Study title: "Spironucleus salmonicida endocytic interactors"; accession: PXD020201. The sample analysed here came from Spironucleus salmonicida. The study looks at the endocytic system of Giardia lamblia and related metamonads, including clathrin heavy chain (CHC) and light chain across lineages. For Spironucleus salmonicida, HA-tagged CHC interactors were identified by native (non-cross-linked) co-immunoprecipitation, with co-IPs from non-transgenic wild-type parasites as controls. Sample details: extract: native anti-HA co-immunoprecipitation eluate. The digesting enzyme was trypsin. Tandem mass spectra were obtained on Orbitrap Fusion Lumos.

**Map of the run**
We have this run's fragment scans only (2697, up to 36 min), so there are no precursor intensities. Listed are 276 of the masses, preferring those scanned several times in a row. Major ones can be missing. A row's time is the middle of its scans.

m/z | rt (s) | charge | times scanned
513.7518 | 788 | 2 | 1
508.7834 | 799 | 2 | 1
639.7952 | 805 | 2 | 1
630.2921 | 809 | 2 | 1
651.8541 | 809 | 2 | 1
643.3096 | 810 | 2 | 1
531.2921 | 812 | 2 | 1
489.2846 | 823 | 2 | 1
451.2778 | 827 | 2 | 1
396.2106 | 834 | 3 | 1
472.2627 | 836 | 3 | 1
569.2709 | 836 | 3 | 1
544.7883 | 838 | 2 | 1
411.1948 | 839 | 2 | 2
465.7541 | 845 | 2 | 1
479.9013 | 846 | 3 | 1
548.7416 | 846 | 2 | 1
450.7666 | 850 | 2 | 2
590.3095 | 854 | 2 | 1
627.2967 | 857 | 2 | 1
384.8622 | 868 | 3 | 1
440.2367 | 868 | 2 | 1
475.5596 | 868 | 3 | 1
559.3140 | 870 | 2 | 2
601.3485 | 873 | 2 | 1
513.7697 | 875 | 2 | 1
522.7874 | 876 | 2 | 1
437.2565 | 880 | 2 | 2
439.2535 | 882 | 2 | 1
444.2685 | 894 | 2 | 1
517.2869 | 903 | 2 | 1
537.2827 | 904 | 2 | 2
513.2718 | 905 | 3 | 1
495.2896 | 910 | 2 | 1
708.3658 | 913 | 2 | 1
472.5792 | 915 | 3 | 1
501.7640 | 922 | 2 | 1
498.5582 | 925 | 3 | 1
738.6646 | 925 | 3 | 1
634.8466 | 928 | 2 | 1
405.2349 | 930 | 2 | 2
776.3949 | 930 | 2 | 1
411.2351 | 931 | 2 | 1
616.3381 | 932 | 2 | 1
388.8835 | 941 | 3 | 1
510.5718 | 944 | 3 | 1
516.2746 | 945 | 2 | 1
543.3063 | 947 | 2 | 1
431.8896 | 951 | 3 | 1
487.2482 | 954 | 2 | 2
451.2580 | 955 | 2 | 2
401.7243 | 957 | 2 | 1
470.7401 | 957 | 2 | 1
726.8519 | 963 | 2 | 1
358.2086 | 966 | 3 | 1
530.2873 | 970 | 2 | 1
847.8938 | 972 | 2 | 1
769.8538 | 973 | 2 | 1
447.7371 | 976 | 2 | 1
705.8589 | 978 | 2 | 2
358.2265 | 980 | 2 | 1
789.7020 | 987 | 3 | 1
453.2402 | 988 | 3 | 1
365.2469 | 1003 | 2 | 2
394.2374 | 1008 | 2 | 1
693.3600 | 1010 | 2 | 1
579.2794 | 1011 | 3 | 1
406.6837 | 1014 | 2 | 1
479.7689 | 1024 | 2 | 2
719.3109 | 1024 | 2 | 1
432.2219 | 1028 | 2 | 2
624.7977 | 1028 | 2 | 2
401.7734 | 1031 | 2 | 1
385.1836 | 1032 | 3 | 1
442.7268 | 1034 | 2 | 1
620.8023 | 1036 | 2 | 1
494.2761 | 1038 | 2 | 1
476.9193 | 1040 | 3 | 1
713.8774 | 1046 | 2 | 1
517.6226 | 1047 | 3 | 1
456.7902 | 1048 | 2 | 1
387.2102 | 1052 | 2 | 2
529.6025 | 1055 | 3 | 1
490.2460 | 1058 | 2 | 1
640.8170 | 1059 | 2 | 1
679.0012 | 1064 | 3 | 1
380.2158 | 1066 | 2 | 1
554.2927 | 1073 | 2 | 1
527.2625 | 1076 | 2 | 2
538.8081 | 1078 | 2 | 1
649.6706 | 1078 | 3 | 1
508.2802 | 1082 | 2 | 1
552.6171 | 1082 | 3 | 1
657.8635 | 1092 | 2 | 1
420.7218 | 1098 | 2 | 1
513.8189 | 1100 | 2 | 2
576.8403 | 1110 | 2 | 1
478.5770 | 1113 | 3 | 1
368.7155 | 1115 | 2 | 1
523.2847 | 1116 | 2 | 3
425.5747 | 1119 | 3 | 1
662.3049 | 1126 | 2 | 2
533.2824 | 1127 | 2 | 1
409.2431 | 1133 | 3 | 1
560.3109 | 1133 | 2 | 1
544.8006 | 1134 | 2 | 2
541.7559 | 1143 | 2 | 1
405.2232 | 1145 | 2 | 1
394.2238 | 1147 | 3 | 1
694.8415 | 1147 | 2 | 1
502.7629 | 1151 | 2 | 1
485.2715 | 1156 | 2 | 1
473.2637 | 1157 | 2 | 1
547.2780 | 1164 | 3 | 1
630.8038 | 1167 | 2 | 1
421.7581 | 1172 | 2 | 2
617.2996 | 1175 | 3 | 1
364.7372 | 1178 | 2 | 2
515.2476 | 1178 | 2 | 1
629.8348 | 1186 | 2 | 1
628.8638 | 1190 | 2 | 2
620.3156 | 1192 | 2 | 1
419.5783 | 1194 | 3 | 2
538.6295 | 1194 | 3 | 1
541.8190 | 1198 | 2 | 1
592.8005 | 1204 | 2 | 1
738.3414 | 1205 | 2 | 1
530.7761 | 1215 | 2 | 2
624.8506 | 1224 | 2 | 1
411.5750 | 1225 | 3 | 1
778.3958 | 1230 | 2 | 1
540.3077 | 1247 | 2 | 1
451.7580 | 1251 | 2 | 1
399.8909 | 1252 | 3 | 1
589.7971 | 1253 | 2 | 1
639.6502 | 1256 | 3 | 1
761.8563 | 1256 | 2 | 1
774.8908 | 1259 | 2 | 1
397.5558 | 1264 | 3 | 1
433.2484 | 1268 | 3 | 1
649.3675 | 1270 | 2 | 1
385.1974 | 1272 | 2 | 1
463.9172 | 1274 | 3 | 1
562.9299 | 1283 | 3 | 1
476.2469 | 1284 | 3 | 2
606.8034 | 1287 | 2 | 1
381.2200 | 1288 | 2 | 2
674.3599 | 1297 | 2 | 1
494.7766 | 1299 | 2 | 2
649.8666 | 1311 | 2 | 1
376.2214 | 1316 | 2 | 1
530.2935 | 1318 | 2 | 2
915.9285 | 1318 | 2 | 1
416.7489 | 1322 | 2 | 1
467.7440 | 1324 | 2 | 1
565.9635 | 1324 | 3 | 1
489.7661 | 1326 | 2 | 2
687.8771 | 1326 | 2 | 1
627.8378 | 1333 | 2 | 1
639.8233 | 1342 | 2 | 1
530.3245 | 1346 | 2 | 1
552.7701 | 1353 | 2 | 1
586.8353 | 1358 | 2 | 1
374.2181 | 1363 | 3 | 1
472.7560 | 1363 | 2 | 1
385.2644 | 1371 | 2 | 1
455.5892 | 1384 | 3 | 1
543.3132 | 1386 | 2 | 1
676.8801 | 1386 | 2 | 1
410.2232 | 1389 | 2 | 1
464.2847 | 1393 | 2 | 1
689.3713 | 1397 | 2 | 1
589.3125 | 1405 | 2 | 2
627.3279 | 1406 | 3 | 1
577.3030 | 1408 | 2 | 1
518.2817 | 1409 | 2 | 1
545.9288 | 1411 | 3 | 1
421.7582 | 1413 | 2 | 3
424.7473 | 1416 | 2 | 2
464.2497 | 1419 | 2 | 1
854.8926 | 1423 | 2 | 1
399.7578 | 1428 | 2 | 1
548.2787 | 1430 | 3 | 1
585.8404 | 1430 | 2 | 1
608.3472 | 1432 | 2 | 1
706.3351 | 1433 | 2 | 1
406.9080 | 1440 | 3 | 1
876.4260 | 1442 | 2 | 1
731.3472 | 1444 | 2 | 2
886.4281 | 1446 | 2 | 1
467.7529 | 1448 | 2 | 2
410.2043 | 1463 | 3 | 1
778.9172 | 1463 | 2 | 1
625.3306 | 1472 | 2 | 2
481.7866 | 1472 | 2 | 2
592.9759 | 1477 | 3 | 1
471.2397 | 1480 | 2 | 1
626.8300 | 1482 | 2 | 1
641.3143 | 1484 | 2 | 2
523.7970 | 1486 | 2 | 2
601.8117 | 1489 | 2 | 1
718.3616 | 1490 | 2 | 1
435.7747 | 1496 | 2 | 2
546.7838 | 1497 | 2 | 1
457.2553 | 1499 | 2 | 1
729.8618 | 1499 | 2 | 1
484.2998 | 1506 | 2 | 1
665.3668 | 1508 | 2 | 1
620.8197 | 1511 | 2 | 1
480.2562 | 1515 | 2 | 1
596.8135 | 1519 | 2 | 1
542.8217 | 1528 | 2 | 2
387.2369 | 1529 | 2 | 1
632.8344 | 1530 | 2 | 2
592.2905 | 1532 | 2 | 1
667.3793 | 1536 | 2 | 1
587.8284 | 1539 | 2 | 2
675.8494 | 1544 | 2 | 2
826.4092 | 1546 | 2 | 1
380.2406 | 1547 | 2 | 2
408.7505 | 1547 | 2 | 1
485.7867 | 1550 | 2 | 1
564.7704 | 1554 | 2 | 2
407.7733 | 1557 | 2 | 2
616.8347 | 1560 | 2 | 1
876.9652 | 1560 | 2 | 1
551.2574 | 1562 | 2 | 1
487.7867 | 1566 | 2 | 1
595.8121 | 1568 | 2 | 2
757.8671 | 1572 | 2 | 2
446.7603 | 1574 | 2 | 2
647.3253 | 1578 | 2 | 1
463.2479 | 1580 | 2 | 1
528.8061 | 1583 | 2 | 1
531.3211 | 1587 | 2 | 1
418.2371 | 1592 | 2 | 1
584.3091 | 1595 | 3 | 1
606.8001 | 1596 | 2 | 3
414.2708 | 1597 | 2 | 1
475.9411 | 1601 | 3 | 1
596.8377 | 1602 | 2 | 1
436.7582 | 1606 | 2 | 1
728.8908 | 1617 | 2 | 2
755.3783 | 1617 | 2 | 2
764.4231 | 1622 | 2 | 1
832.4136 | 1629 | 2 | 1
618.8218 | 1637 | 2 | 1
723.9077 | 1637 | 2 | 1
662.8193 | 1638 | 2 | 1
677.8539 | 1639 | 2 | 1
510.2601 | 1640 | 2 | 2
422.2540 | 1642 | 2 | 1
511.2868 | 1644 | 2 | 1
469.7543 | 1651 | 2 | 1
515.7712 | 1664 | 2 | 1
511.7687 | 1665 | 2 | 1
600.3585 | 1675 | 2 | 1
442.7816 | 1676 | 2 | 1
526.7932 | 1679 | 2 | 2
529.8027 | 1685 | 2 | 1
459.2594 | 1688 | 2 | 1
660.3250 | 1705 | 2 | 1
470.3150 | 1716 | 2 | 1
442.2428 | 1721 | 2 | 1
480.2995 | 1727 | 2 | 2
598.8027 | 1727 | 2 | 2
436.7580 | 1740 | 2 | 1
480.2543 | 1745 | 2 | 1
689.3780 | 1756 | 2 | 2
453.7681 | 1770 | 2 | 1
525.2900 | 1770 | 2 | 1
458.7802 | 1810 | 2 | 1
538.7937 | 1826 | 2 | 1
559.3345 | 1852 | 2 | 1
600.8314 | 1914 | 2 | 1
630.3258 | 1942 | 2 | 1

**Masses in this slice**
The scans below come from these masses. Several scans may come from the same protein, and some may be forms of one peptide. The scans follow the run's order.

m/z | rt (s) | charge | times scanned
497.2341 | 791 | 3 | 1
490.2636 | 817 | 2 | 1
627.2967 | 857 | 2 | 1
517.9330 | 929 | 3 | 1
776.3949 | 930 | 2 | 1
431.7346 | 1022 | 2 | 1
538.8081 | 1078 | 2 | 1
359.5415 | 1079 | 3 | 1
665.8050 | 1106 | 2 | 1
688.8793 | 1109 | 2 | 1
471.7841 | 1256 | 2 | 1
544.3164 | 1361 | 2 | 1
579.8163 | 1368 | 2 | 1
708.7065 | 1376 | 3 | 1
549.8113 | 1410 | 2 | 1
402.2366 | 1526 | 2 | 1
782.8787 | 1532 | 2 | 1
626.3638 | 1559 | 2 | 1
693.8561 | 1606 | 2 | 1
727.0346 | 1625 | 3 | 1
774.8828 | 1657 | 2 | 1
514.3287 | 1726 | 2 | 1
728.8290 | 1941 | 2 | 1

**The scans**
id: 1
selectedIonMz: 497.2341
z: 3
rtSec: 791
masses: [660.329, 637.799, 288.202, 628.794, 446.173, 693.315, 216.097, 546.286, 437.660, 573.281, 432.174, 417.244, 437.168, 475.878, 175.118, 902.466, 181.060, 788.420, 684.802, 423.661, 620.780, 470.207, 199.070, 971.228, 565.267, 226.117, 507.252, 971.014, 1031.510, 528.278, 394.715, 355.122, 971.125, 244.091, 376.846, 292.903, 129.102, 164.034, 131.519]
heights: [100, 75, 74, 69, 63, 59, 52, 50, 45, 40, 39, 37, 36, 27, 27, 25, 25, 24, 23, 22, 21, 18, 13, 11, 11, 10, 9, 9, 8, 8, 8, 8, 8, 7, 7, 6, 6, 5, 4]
Candidate: SQENENKNEEIR (confident, 99%)
From: Uncharacterized protein (SS50377_26244, A0A9P8RWP9)
Ions assigned: y1 = 175.12; y2 = 288.20; y3 = 417.24; y4 = 546.29; y5 = 660.33; y6 = 788.42; y6^2 = 394.72; y7 = 902.47; y8 = 1031.51; y9^2 = 573.28; y10^2 = 637.80; b2 = 216.10; y4-H2O = 528.28; y8-H2O^2 = 507.25; y10-H2O^2 = 628.79; y11-NH3^2 = 693.32; b2-NH3 = 199.07; internal-EN = 244.09

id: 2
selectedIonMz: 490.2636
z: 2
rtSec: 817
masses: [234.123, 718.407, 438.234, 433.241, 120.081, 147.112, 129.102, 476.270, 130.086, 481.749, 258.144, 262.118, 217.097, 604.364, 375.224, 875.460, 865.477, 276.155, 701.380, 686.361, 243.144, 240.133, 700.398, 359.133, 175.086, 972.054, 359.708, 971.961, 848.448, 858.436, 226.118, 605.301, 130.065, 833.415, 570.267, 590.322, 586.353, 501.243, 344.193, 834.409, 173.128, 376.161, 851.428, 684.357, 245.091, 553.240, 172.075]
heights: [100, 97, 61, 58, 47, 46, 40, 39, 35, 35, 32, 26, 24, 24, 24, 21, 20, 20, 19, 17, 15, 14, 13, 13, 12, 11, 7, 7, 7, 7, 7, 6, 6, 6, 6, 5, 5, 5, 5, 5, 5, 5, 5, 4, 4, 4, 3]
Candidate: NFNKTVEK (confident, 99%)
From: Uncharacterized protein (SS50377_26244, A0A9P8RWP9)
Ions assigned: y1 = 147.11; y2 = 276.16; y3 = 375.22; y4 = 476.27; y5 = 604.36; y6 = 718.41; y6^2 = 359.71; y7 = 865.48; y7^2 = 433.24; b2 = 262.12; b3 = 376.16; b5 = 605.30; b7 = 833.42; y1-H2O = 129.10; y1-NH3 = 130.09; y2-H2O = 258.14; y5-H2O = 586.35; y6-H2O = 700.40; y6-NH3 = 701.38; y7-NH3 = 848.45; b2-NH3 = 245.09; b3-NH3 = 359.13; b6-H2O = 686.36; a2 = 234.12; precursor-NH3^2 = 481.75; internal-NK = 243.14; internal-NKT = 344.19; imm F = 120.08

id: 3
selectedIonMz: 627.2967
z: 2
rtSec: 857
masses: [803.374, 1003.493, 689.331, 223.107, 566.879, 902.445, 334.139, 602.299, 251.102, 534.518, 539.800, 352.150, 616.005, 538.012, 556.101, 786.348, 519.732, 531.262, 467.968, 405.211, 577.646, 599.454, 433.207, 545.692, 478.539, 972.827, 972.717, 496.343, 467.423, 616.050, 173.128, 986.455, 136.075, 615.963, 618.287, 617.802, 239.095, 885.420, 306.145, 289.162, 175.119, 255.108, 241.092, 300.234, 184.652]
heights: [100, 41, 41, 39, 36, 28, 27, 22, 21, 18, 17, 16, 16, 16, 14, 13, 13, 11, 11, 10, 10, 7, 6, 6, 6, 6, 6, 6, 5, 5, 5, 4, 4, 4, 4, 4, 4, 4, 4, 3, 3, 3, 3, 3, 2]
Candidate: SYTVNSANQNR (confident, 99%)
From: Kinase, CDC7 (SS50377_16552, V6LGT2)
Ions assigned: y1 = 175.12; y2 = 289.16; y4 = 531.26; y5 = 602.30; y6 = 689.33; y7 = 803.37; y8 = 902.45; y9 = 1003.49; b2 = 251.10; b3 = 352.15; y7-NH3 = 786.35; y8-NH3 = 885.42; y9-NH3 = 986.46; b3-H2O = 334.14; b4-H2O = 433.21; a2 = 223.11; precursor-H2O^2 = 618.29; imm Y = 136.08

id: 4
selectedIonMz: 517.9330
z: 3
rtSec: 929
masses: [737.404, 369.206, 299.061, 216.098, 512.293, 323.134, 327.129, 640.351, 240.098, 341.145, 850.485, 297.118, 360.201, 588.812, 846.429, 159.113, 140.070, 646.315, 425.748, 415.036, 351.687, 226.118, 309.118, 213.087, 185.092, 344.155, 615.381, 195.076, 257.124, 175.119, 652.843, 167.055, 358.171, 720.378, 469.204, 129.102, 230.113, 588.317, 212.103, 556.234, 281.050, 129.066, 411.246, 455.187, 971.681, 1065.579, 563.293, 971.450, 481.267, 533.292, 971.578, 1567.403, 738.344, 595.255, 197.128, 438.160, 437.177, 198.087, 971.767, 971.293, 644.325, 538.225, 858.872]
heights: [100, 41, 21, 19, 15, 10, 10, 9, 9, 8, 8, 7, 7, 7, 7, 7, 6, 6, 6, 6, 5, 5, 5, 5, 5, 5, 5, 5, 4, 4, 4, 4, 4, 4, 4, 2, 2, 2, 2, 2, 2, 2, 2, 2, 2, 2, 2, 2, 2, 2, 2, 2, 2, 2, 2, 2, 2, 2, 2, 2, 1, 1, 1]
Candidate: ETQQSQIPQTHVR (confident, 99%)
From: Kinase, CDC7 (SS50377_16552, V6LGT2)
Ions assigned: y1 = 175.12; y3 = 411.25; y4 = 512.29; y5 = 640.35; y6 = 737.40; y6^2 = 369.21; y7 = 850.49; y7^2 = 425.75; y9 = 1065.58; y9^2 = 533.29; y6-NH3 = 720.38; y6-H2O^2 = 360.20; y8-NH3^2 = 481.27; y10-H2O^2 = 588.32; y10-NH3^2 = 588.81; y11-NH3^2 = 652.84; b2-H2O = 213.09; b3-H2O = 341.15; b4-H2O = 469.20; b5-H2O = 556.23; internal-QS-H2O = 198.09; internal-TQ-H2O = 212.10; internal-QS = 216.10; internal-PQ = 226.12; internal-TQ = 230.11; internal-QQ = 257.12; internal-QQS = 344.16; internal-TQQ = 358.17; internal-PQTHV = 563.29

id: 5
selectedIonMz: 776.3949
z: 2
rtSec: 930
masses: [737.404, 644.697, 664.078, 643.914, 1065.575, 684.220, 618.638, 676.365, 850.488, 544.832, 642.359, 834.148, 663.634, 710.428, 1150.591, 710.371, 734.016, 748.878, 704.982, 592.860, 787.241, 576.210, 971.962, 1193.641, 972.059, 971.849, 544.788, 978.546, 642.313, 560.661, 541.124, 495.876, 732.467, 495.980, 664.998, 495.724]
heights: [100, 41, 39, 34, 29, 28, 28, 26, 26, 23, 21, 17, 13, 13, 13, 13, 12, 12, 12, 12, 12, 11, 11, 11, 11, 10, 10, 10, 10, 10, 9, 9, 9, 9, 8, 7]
The same neutral mass as scan 4, in a different charge state and at about the same time. Shared peaks include that scan's y6, y7 and y9.
Candidate: ETQQSQIPQTHVR (probable, 90%)
From: Kinase, CDC7 (SS50377_16552, V6LGT2)
Ions assigned: y6 = 737.40; y7 = 850.49; y8 = 978.55; y9 = 1065.58; y10 = 1193.64

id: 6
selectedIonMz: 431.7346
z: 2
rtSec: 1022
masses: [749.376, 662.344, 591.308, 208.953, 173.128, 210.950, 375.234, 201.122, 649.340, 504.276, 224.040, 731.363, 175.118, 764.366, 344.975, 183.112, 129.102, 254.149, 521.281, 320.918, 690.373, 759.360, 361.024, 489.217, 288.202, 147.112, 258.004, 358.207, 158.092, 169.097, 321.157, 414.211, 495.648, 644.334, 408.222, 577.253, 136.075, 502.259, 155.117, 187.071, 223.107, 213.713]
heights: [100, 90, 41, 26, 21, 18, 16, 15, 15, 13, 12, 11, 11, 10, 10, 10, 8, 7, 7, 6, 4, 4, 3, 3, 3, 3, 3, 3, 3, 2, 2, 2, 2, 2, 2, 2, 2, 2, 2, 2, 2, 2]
Candidate: LSASESLR (confident, 99%)
From: Kinase, CDC7 (SS50377_16552, V6LGT2)
Ions assigned: y1 = 175.12; y2 = 288.20; y3 = 375.23; y4 = 504.28; y5 = 591.31; y6 = 662.34; y7 = 749.38; b2 = 201.12; y1-NH3 = 158.09; y3-NH3 = 358.21; y6-H2O = 644.33; y7-H2O = 731.36; b2-H2O = 183.11; b3-H2O = 254.15; a2 = 173.13

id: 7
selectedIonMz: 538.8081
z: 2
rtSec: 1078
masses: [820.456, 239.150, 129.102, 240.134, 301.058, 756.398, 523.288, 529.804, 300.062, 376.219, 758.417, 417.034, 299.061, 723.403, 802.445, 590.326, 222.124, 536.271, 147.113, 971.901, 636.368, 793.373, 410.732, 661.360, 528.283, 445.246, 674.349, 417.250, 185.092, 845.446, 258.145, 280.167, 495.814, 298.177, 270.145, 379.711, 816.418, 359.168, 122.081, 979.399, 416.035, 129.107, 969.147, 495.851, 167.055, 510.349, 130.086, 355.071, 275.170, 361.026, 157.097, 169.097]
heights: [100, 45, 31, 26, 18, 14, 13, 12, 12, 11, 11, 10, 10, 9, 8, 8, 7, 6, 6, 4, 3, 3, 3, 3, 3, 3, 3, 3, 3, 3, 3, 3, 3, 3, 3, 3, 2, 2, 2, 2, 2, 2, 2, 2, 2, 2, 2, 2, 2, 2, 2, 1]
Candidate: QKPSIFTQK (confident, 99%)
From: Uncharacterized protein (SS50377_26244, A0A9P8RWP9)
Ions assigned: y1 = 147.11; y2 = 275.17; y3 = 376.22; y4 = 523.29; y5 = 636.37; y6 = 723.40; y7 = 820.46; y7^2 = 410.73; b7 = 802.45; y1-H2O = 129.10; y1-NH3 = 130.09; y2-NH3 = 258.15; b2-H2O = 239.15; b2-NH3 = 240.13; precursor-H2O^2 = 529.80; internal-PS-CO = 157.10; internal-PS = 185.09; internal-PSI-H2O = 280.17; internal-PSI = 298.18; internal-PSIF = 445.25; internal-PSIFTQ = 674.35

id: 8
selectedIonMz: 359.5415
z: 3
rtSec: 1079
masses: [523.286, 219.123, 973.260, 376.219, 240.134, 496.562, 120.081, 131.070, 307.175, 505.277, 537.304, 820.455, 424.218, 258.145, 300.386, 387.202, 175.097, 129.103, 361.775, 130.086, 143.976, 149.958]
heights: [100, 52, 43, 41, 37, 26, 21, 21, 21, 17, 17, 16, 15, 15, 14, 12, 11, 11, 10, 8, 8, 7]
The same neutral mass as scan 7, at another charge and at about the same time. The peaks in common include that scan's y3, y4 and y7.
Candidate: QKPSIFTQK (probable, 90%)
From: Uncharacterized protein (SS50377_26244, A0A9P8RWP9)
Ions assigned: y3 = 376.22; y4 = 523.29; y7 = 820.46; y1-H2O = 129.10; y1-NH3 = 130.09; y2-NH3 = 258.15; y4-H2O = 505.28; b2-NH3 = 240.13; b2-H2O^2 = 120.08; b4-NH3 = 424.22; b5-NH3 = 537.30

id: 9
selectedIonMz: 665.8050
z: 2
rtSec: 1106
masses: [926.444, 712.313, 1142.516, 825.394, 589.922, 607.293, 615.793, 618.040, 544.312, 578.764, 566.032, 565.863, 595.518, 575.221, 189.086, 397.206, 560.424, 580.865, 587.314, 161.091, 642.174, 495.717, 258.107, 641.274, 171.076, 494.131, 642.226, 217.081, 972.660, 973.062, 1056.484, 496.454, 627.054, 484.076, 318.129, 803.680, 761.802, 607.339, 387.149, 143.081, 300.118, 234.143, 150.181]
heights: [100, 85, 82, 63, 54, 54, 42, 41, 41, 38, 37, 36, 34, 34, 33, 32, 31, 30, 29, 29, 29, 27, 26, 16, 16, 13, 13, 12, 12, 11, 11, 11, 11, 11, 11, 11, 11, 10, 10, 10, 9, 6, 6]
Candidate: STSETLADEYSK (confident, 99%)
From: Kinase, CDC7 (SS50377_16552, V6LGT2)
Ions assigned: y2 = 234.14; y3 = 397.21; y5 = 641.27; y6 = 712.31; y7 = 825.39; y8 = 926.44; y10 = 1142.52; b2 = 189.09; b2-H2O = 171.08; b3-H2O = 258.11; b4-H2O = 387.15; a2 = 161.09; internal-SE = 217.08; internal-TSE-H2O = 300.12; internal-TSE = 318.13

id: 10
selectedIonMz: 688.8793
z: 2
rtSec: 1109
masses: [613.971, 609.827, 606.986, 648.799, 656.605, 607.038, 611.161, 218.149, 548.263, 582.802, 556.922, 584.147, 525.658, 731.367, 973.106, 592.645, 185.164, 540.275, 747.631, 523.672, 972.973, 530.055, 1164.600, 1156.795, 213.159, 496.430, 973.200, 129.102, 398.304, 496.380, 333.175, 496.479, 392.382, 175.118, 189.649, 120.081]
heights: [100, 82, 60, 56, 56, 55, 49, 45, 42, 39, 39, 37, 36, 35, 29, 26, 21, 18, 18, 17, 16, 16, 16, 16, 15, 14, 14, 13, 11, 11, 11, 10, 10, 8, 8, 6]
Candidate: LVTGFKNGQVDAK (probable, 90%)
From: Ribosomal protein L5 (SS50377_19211, V6LLC9)
Ions assigned: y2 = 218.15; y3 = 333.18; y7 = 731.37; y11 = 1164.60; y11^2 = 582.80; b2 = 213.16; y1-H2O = 129.10; a2 = 185.16; imm F = 120.08

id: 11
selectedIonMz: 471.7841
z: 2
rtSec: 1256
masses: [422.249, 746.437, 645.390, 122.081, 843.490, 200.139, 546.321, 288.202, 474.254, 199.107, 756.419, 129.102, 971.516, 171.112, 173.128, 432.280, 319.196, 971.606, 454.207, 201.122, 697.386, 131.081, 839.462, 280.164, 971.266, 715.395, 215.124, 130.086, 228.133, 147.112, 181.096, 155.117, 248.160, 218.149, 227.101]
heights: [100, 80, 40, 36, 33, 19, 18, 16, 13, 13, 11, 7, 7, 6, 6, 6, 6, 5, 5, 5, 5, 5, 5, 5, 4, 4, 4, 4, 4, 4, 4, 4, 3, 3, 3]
Candidate: VPTVNITAK (confident, 99%)
From: Ribosome biogenesis protein BMS1 (SS50377_15129, V6LWC1)
Ions assigned: y1 = 147.11; y2 = 218.15; y3 = 319.20; y4 = 432.28; y5 = 546.32; y6 = 645.39; y7 = 746.44; y8 = 843.49; y8^2 = 422.25; y1-H2O = 129.10; y1-NH3 = 130.09; y2-H2O = 200.14; y2-NH3 = 201.12; b3-H2O = 280.16; internal-PT-CO = 171.11; internal-PT-H2O = 181.10; internal-PT = 199.11; internal-NI = 228.13

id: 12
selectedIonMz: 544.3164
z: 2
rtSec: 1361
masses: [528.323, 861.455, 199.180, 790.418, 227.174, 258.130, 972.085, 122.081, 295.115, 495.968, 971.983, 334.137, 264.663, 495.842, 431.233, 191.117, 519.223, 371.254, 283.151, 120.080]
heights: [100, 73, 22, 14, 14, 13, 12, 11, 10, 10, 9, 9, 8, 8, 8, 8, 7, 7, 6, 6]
Candidate: LLAFDPKQR (likely, 75%); anything else (unlikely, 25%)
From: Kinase, CDC7 (SS50377_16552, V6LGT2), if the peptide is right
Ions assigned: y4 = 528.32; y4^2 = 264.66; y6 = 790.42; y7 = 861.46; y7^2 = 431.23; b2 = 227.17; a2 = 199.18; internal-AFD = 334.14; imm F = 120.08

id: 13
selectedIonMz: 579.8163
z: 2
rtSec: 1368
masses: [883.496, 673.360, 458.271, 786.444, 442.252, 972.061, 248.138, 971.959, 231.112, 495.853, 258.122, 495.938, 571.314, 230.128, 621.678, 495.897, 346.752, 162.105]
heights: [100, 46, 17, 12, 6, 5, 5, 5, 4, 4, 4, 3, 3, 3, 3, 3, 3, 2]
Candidate: QFPISQPVSR (probable, 90%)
From: Kinase, CDC7 (SS50377_16552, V6LGT2)
Ions assigned: y4 = 458.27; y6 = 673.36; y7 = 786.44; y8 = 883.50; y8^2 = 442.25; b2-H2O = 258.12; a2 = 248.14

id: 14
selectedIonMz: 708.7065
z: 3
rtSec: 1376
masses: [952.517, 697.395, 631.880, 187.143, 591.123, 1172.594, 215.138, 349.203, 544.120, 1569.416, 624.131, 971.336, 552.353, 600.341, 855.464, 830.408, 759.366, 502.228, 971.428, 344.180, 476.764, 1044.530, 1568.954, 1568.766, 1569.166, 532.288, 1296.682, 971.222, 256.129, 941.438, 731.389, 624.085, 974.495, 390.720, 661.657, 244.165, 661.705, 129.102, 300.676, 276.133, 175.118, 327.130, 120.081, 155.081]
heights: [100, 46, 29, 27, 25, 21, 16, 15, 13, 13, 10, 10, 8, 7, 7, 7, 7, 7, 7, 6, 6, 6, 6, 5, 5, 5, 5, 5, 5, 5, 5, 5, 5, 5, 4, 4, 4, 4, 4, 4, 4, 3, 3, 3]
Candidate: TLEKPEFQAQPGTPPQLSR (probable, 90%)
From: Uncharacterized protein (SS50377_26244, A0A9P8RWP9)
Ions assigned: y1 = 175.12; y5 = 600.34; y5^2 = 300.68; y6 = 697.40; y6^2 = 349.20; y8 = 855.46; y9 = 952.52; y9^2 = 476.76; b2 = 215.14; b3 = 344.18; b9 = 1044.53; b10 = 1172.59; y7-H2O^2 = 390.72; a2 = 187.14; internal-PG = 155.08; internal-PGT = 256.13; internal-FQ = 276.13; internal-PEFQ = 502.23; imm F = 120.08

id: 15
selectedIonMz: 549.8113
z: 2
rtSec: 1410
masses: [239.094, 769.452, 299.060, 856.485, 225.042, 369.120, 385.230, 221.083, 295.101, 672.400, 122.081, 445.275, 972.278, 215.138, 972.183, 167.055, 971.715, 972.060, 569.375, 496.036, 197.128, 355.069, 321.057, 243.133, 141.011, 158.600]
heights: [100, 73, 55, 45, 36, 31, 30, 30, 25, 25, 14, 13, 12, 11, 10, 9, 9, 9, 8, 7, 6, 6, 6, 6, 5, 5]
Candidate: ELSPNLGQIK (probable, 90%)
From: Uncharacterized protein (SS50377_21171, A0A9P8S281)
Ions assigned: y4 = 445.28; y6 = 672.40; y7 = 769.45; y7^2 = 385.23; y8 = 856.49; b2 = 243.13; a2 = 215.14

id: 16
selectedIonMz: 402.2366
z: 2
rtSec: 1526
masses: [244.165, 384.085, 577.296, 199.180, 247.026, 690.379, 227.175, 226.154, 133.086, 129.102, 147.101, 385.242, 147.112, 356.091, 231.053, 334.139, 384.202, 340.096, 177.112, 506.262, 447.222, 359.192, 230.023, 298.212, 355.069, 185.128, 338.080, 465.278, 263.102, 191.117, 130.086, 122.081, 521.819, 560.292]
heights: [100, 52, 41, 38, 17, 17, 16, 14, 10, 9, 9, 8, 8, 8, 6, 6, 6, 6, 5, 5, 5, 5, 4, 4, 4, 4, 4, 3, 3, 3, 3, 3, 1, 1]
Candidate: LLAFDPK (confident, 99%)
From: Kinase, CDC7 (SS50377_16552, V6LGT2)
Ions assigned: y1 = 147.11; y2 = 244.17; y3 = 359.19; y4 = 506.26; y5 = 577.30; y6 = 690.38; b2 = 227.18; b3 = 298.21; y1-H2O = 129.10; y1-NH3 = 130.09; y2-H2O = 226.15; a2 = 199.18; internal-LA = 185.13; internal-FD = 263.10; internal-AFD = 334.14; internal-LAFD = 447.22

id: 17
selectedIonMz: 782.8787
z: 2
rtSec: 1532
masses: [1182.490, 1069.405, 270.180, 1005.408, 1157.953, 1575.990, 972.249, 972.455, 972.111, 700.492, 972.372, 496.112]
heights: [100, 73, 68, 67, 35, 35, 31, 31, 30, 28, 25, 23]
Candidate: GVLLLDDDM(ox)QQSSK (possible, 60%); anything else (possible, 40%)
From: Kinase, CDC7 (SS50377_16552, V6LGT2), if the peptide is right
Ions assigned: y9 = 1069.41; y10 = 1182.49; b3 = 270.18; y9-CH4SO = 1005.41

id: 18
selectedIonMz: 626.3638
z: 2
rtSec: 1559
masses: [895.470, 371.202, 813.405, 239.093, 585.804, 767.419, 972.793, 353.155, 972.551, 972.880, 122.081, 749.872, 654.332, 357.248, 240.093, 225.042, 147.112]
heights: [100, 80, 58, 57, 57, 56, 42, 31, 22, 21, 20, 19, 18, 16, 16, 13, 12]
Candidate: RVDPWIQPLK (confident, 99%)
From: Kinase, CDC7 (SS50377_16552, V6LGT2)
Ions assigned: y1 = 147.11; y3 = 357.25; b3 = 371.20; b5 = 654.33; b6 = 767.42; b7 = 895.47

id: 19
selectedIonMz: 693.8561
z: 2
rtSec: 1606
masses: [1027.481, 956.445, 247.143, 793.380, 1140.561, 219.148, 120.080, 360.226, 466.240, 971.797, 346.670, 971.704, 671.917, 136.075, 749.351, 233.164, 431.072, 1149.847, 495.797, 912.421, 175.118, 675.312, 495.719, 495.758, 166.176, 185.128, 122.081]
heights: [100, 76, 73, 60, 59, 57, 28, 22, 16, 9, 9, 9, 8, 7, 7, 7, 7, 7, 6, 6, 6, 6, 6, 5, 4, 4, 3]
Candidate: VFLAYTPEYQR (confident, 99%)
From: Kinase, CDC7 (SS50377_16552, V6LGT2)
Ions assigned: y1 = 175.12; y3 = 466.24; y5^2 = 346.67; y6 = 793.38; y7 = 956.45; y8 = 1027.48; y9 = 1140.56; b2 = 247.14; b3 = 360.23; y5-NH3 = 675.31; a2 = 219.15; internal-LA = 185.13; imm F = 120.08; imm Y = 136.08

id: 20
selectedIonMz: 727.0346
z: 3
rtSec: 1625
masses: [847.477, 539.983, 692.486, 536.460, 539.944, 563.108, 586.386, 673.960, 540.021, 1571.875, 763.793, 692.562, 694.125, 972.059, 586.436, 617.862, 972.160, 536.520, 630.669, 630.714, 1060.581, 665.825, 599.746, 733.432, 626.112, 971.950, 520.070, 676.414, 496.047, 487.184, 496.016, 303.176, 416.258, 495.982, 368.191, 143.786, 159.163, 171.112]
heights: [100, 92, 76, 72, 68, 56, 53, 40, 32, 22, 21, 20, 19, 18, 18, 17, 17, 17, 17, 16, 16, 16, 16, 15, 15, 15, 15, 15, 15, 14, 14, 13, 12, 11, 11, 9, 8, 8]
Candidate: AVQSFGADQSQNVNGFIIQR (probable, 90%)
From: Kinase, CDC7 (SS50377_16552, V6LGT2)
Ions assigned: y2 = 303.18; y3 = 416.26; y5 = 676.41; y6 = 733.43; y7 = 847.48; y9 = 1060.58; b2 = 171.11; b4-H2O = 368.19

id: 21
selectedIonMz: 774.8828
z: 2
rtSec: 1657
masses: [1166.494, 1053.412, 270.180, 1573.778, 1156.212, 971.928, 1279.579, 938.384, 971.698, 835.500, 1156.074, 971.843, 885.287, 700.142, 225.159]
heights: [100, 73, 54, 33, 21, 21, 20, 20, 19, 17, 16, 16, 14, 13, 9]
Candidate: GVLLLDDDMQQSSK (probable, 90%)
From: Kinase, CDC7 (SS50377_16552, V6LGT2)
Ions assigned: y8 = 938.38; y9 = 1053.41; y10 = 1166.49; y11 = 1279.58; b3 = 270.18

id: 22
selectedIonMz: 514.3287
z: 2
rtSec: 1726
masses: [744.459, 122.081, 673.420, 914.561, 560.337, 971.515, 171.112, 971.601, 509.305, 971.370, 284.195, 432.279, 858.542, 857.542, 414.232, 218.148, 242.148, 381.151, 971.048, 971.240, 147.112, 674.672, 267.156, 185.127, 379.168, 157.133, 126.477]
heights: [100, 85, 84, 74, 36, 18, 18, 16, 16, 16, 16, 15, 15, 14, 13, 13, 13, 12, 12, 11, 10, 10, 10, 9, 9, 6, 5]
Candidate: LGLALQTLAK (confident, 99%)
From: Uncharacterized protein (SS50377_26244, A0A9P8RWP9)
Ions assigned: y1 = 147.11; y2 = 218.15; y4 = 432.28; y5 = 560.34; y6 = 673.42; y7 = 744.46; y8 = 857.54; y9 = 914.56; b2 = 171.11; b3 = 284.20; internal-LA-CO = 157.13; internal-LA = 185.13; internal-LQ = 242.15; internal-ALQT = 414.23; y8 isotope = 858.54

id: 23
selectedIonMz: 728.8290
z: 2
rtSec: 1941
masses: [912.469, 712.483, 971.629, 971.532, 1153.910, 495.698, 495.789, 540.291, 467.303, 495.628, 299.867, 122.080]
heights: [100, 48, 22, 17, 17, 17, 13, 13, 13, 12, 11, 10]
Candidate: EGDENPFQFAFR (possible, 60%); anything else (possible, 40%)
From: Uncharacterized protein (SS50377_26244, A0A9P8RWP9), if the peptide is right
Ions assigned: y4 = 540.29; y7 = 912.47

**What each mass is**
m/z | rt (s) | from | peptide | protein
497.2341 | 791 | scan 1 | SQENENKNEEIR | Uncharacterized protein (A0A9P8RWP9)
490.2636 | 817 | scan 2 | NFNKTVEK | Uncharacterized protein (A0A9P8RWP9)
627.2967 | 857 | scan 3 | SYTVNSANQNR | Kinase, CDC7 (V6LGT2)
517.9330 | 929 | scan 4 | ETQQSQIPQTHVR | Kinase, CDC7 (V6LGT2)
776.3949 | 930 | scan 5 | ETQQSQIPQTHVR | Kinase, CDC7 (V6LGT2)
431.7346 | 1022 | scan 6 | LSASESLR | Kinase, CDC7 (V6LGT2)
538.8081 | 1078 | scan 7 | QKPSIFTQK | Uncharacterized protein (A0A9P8RWP9)
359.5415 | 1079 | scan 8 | QKPSIFTQK | Uncharacterized protein (A0A9P8RWP9)
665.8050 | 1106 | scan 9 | STSETLADEYSK | Kinase, CDC7 (V6LGT2)
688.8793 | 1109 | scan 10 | LVTGFKNGQVDAK | Ribosomal protein L5 (V6LLC9)
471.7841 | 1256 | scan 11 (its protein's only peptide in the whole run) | VPTVNITAK | Ribosome biogenesis protein BMS1 (V6LWC1) (rests on one peptide)
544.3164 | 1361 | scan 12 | LLAFDPKQR (uncertain) | Kinase, CDC7 (V6LGT2), if the peptide is right
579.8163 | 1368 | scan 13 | QFPISQPVSR | Kinase, CDC7 (V6LGT2)
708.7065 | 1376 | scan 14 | TLEKPEFQAQPGTPPQLSR | Uncharacterized protein (A0A9P8RWP9)
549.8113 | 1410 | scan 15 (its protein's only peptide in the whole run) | ELSPNLGQIK | Uncharacterized protein (A0A9P8S281) (rests on one peptide)
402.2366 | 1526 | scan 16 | LLAFDPK | Kinase, CDC7 (V6LGT2)
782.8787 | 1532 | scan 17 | GVLLLDDDM(ox)QQSSK (uncertain) | Kinase, CDC7 (V6LGT2), if the peptide is right
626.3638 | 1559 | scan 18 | RVDPWIQPLK | Kinase, CDC7 (V6LGT2)
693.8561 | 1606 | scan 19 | VFLAYTPEYQR | Kinase, CDC7 (V6LGT2)
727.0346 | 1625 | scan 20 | AVQSFGADQSQNVNGFIIQR | Kinase, CDC7 (V6LGT2)
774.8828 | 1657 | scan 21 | GVLLLDDDMQQSSK | Kinase, CDC7 (V6LGT2)
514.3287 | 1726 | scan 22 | LGLALQTLAK | Uncharacterized protein (A0A9P8RWP9)
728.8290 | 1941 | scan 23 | EGDENPFQFAFR (uncertain) | Uncharacterized protein (A0A9P8RWP9), if the peptide is right

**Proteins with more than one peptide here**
- Scans 1, 2, 7, 8, 14 and 22: 5 peptides of Uncharacterized protein (SS50377_26244, A0A9P8RWP9). These scans cover residues 451-458, 593-604, 699-707, 1013-1031 and 1044-1053 of its 1132 residues. Scan 23 may belong here too.
- Scans 3, 4, 5, 6, 9, 13, 16, 18, 19, 20 and 21: 10 peptides of Kinase, CDC7 (SS50377_16552, V6LGT2). These scans cover residues 27-37, 190-199, 326-332, 335-342, 394-405, 425-444, 558-567, 595-621 and 651-661 of its 1348 residues. Scans 12 and 17 may belong here too.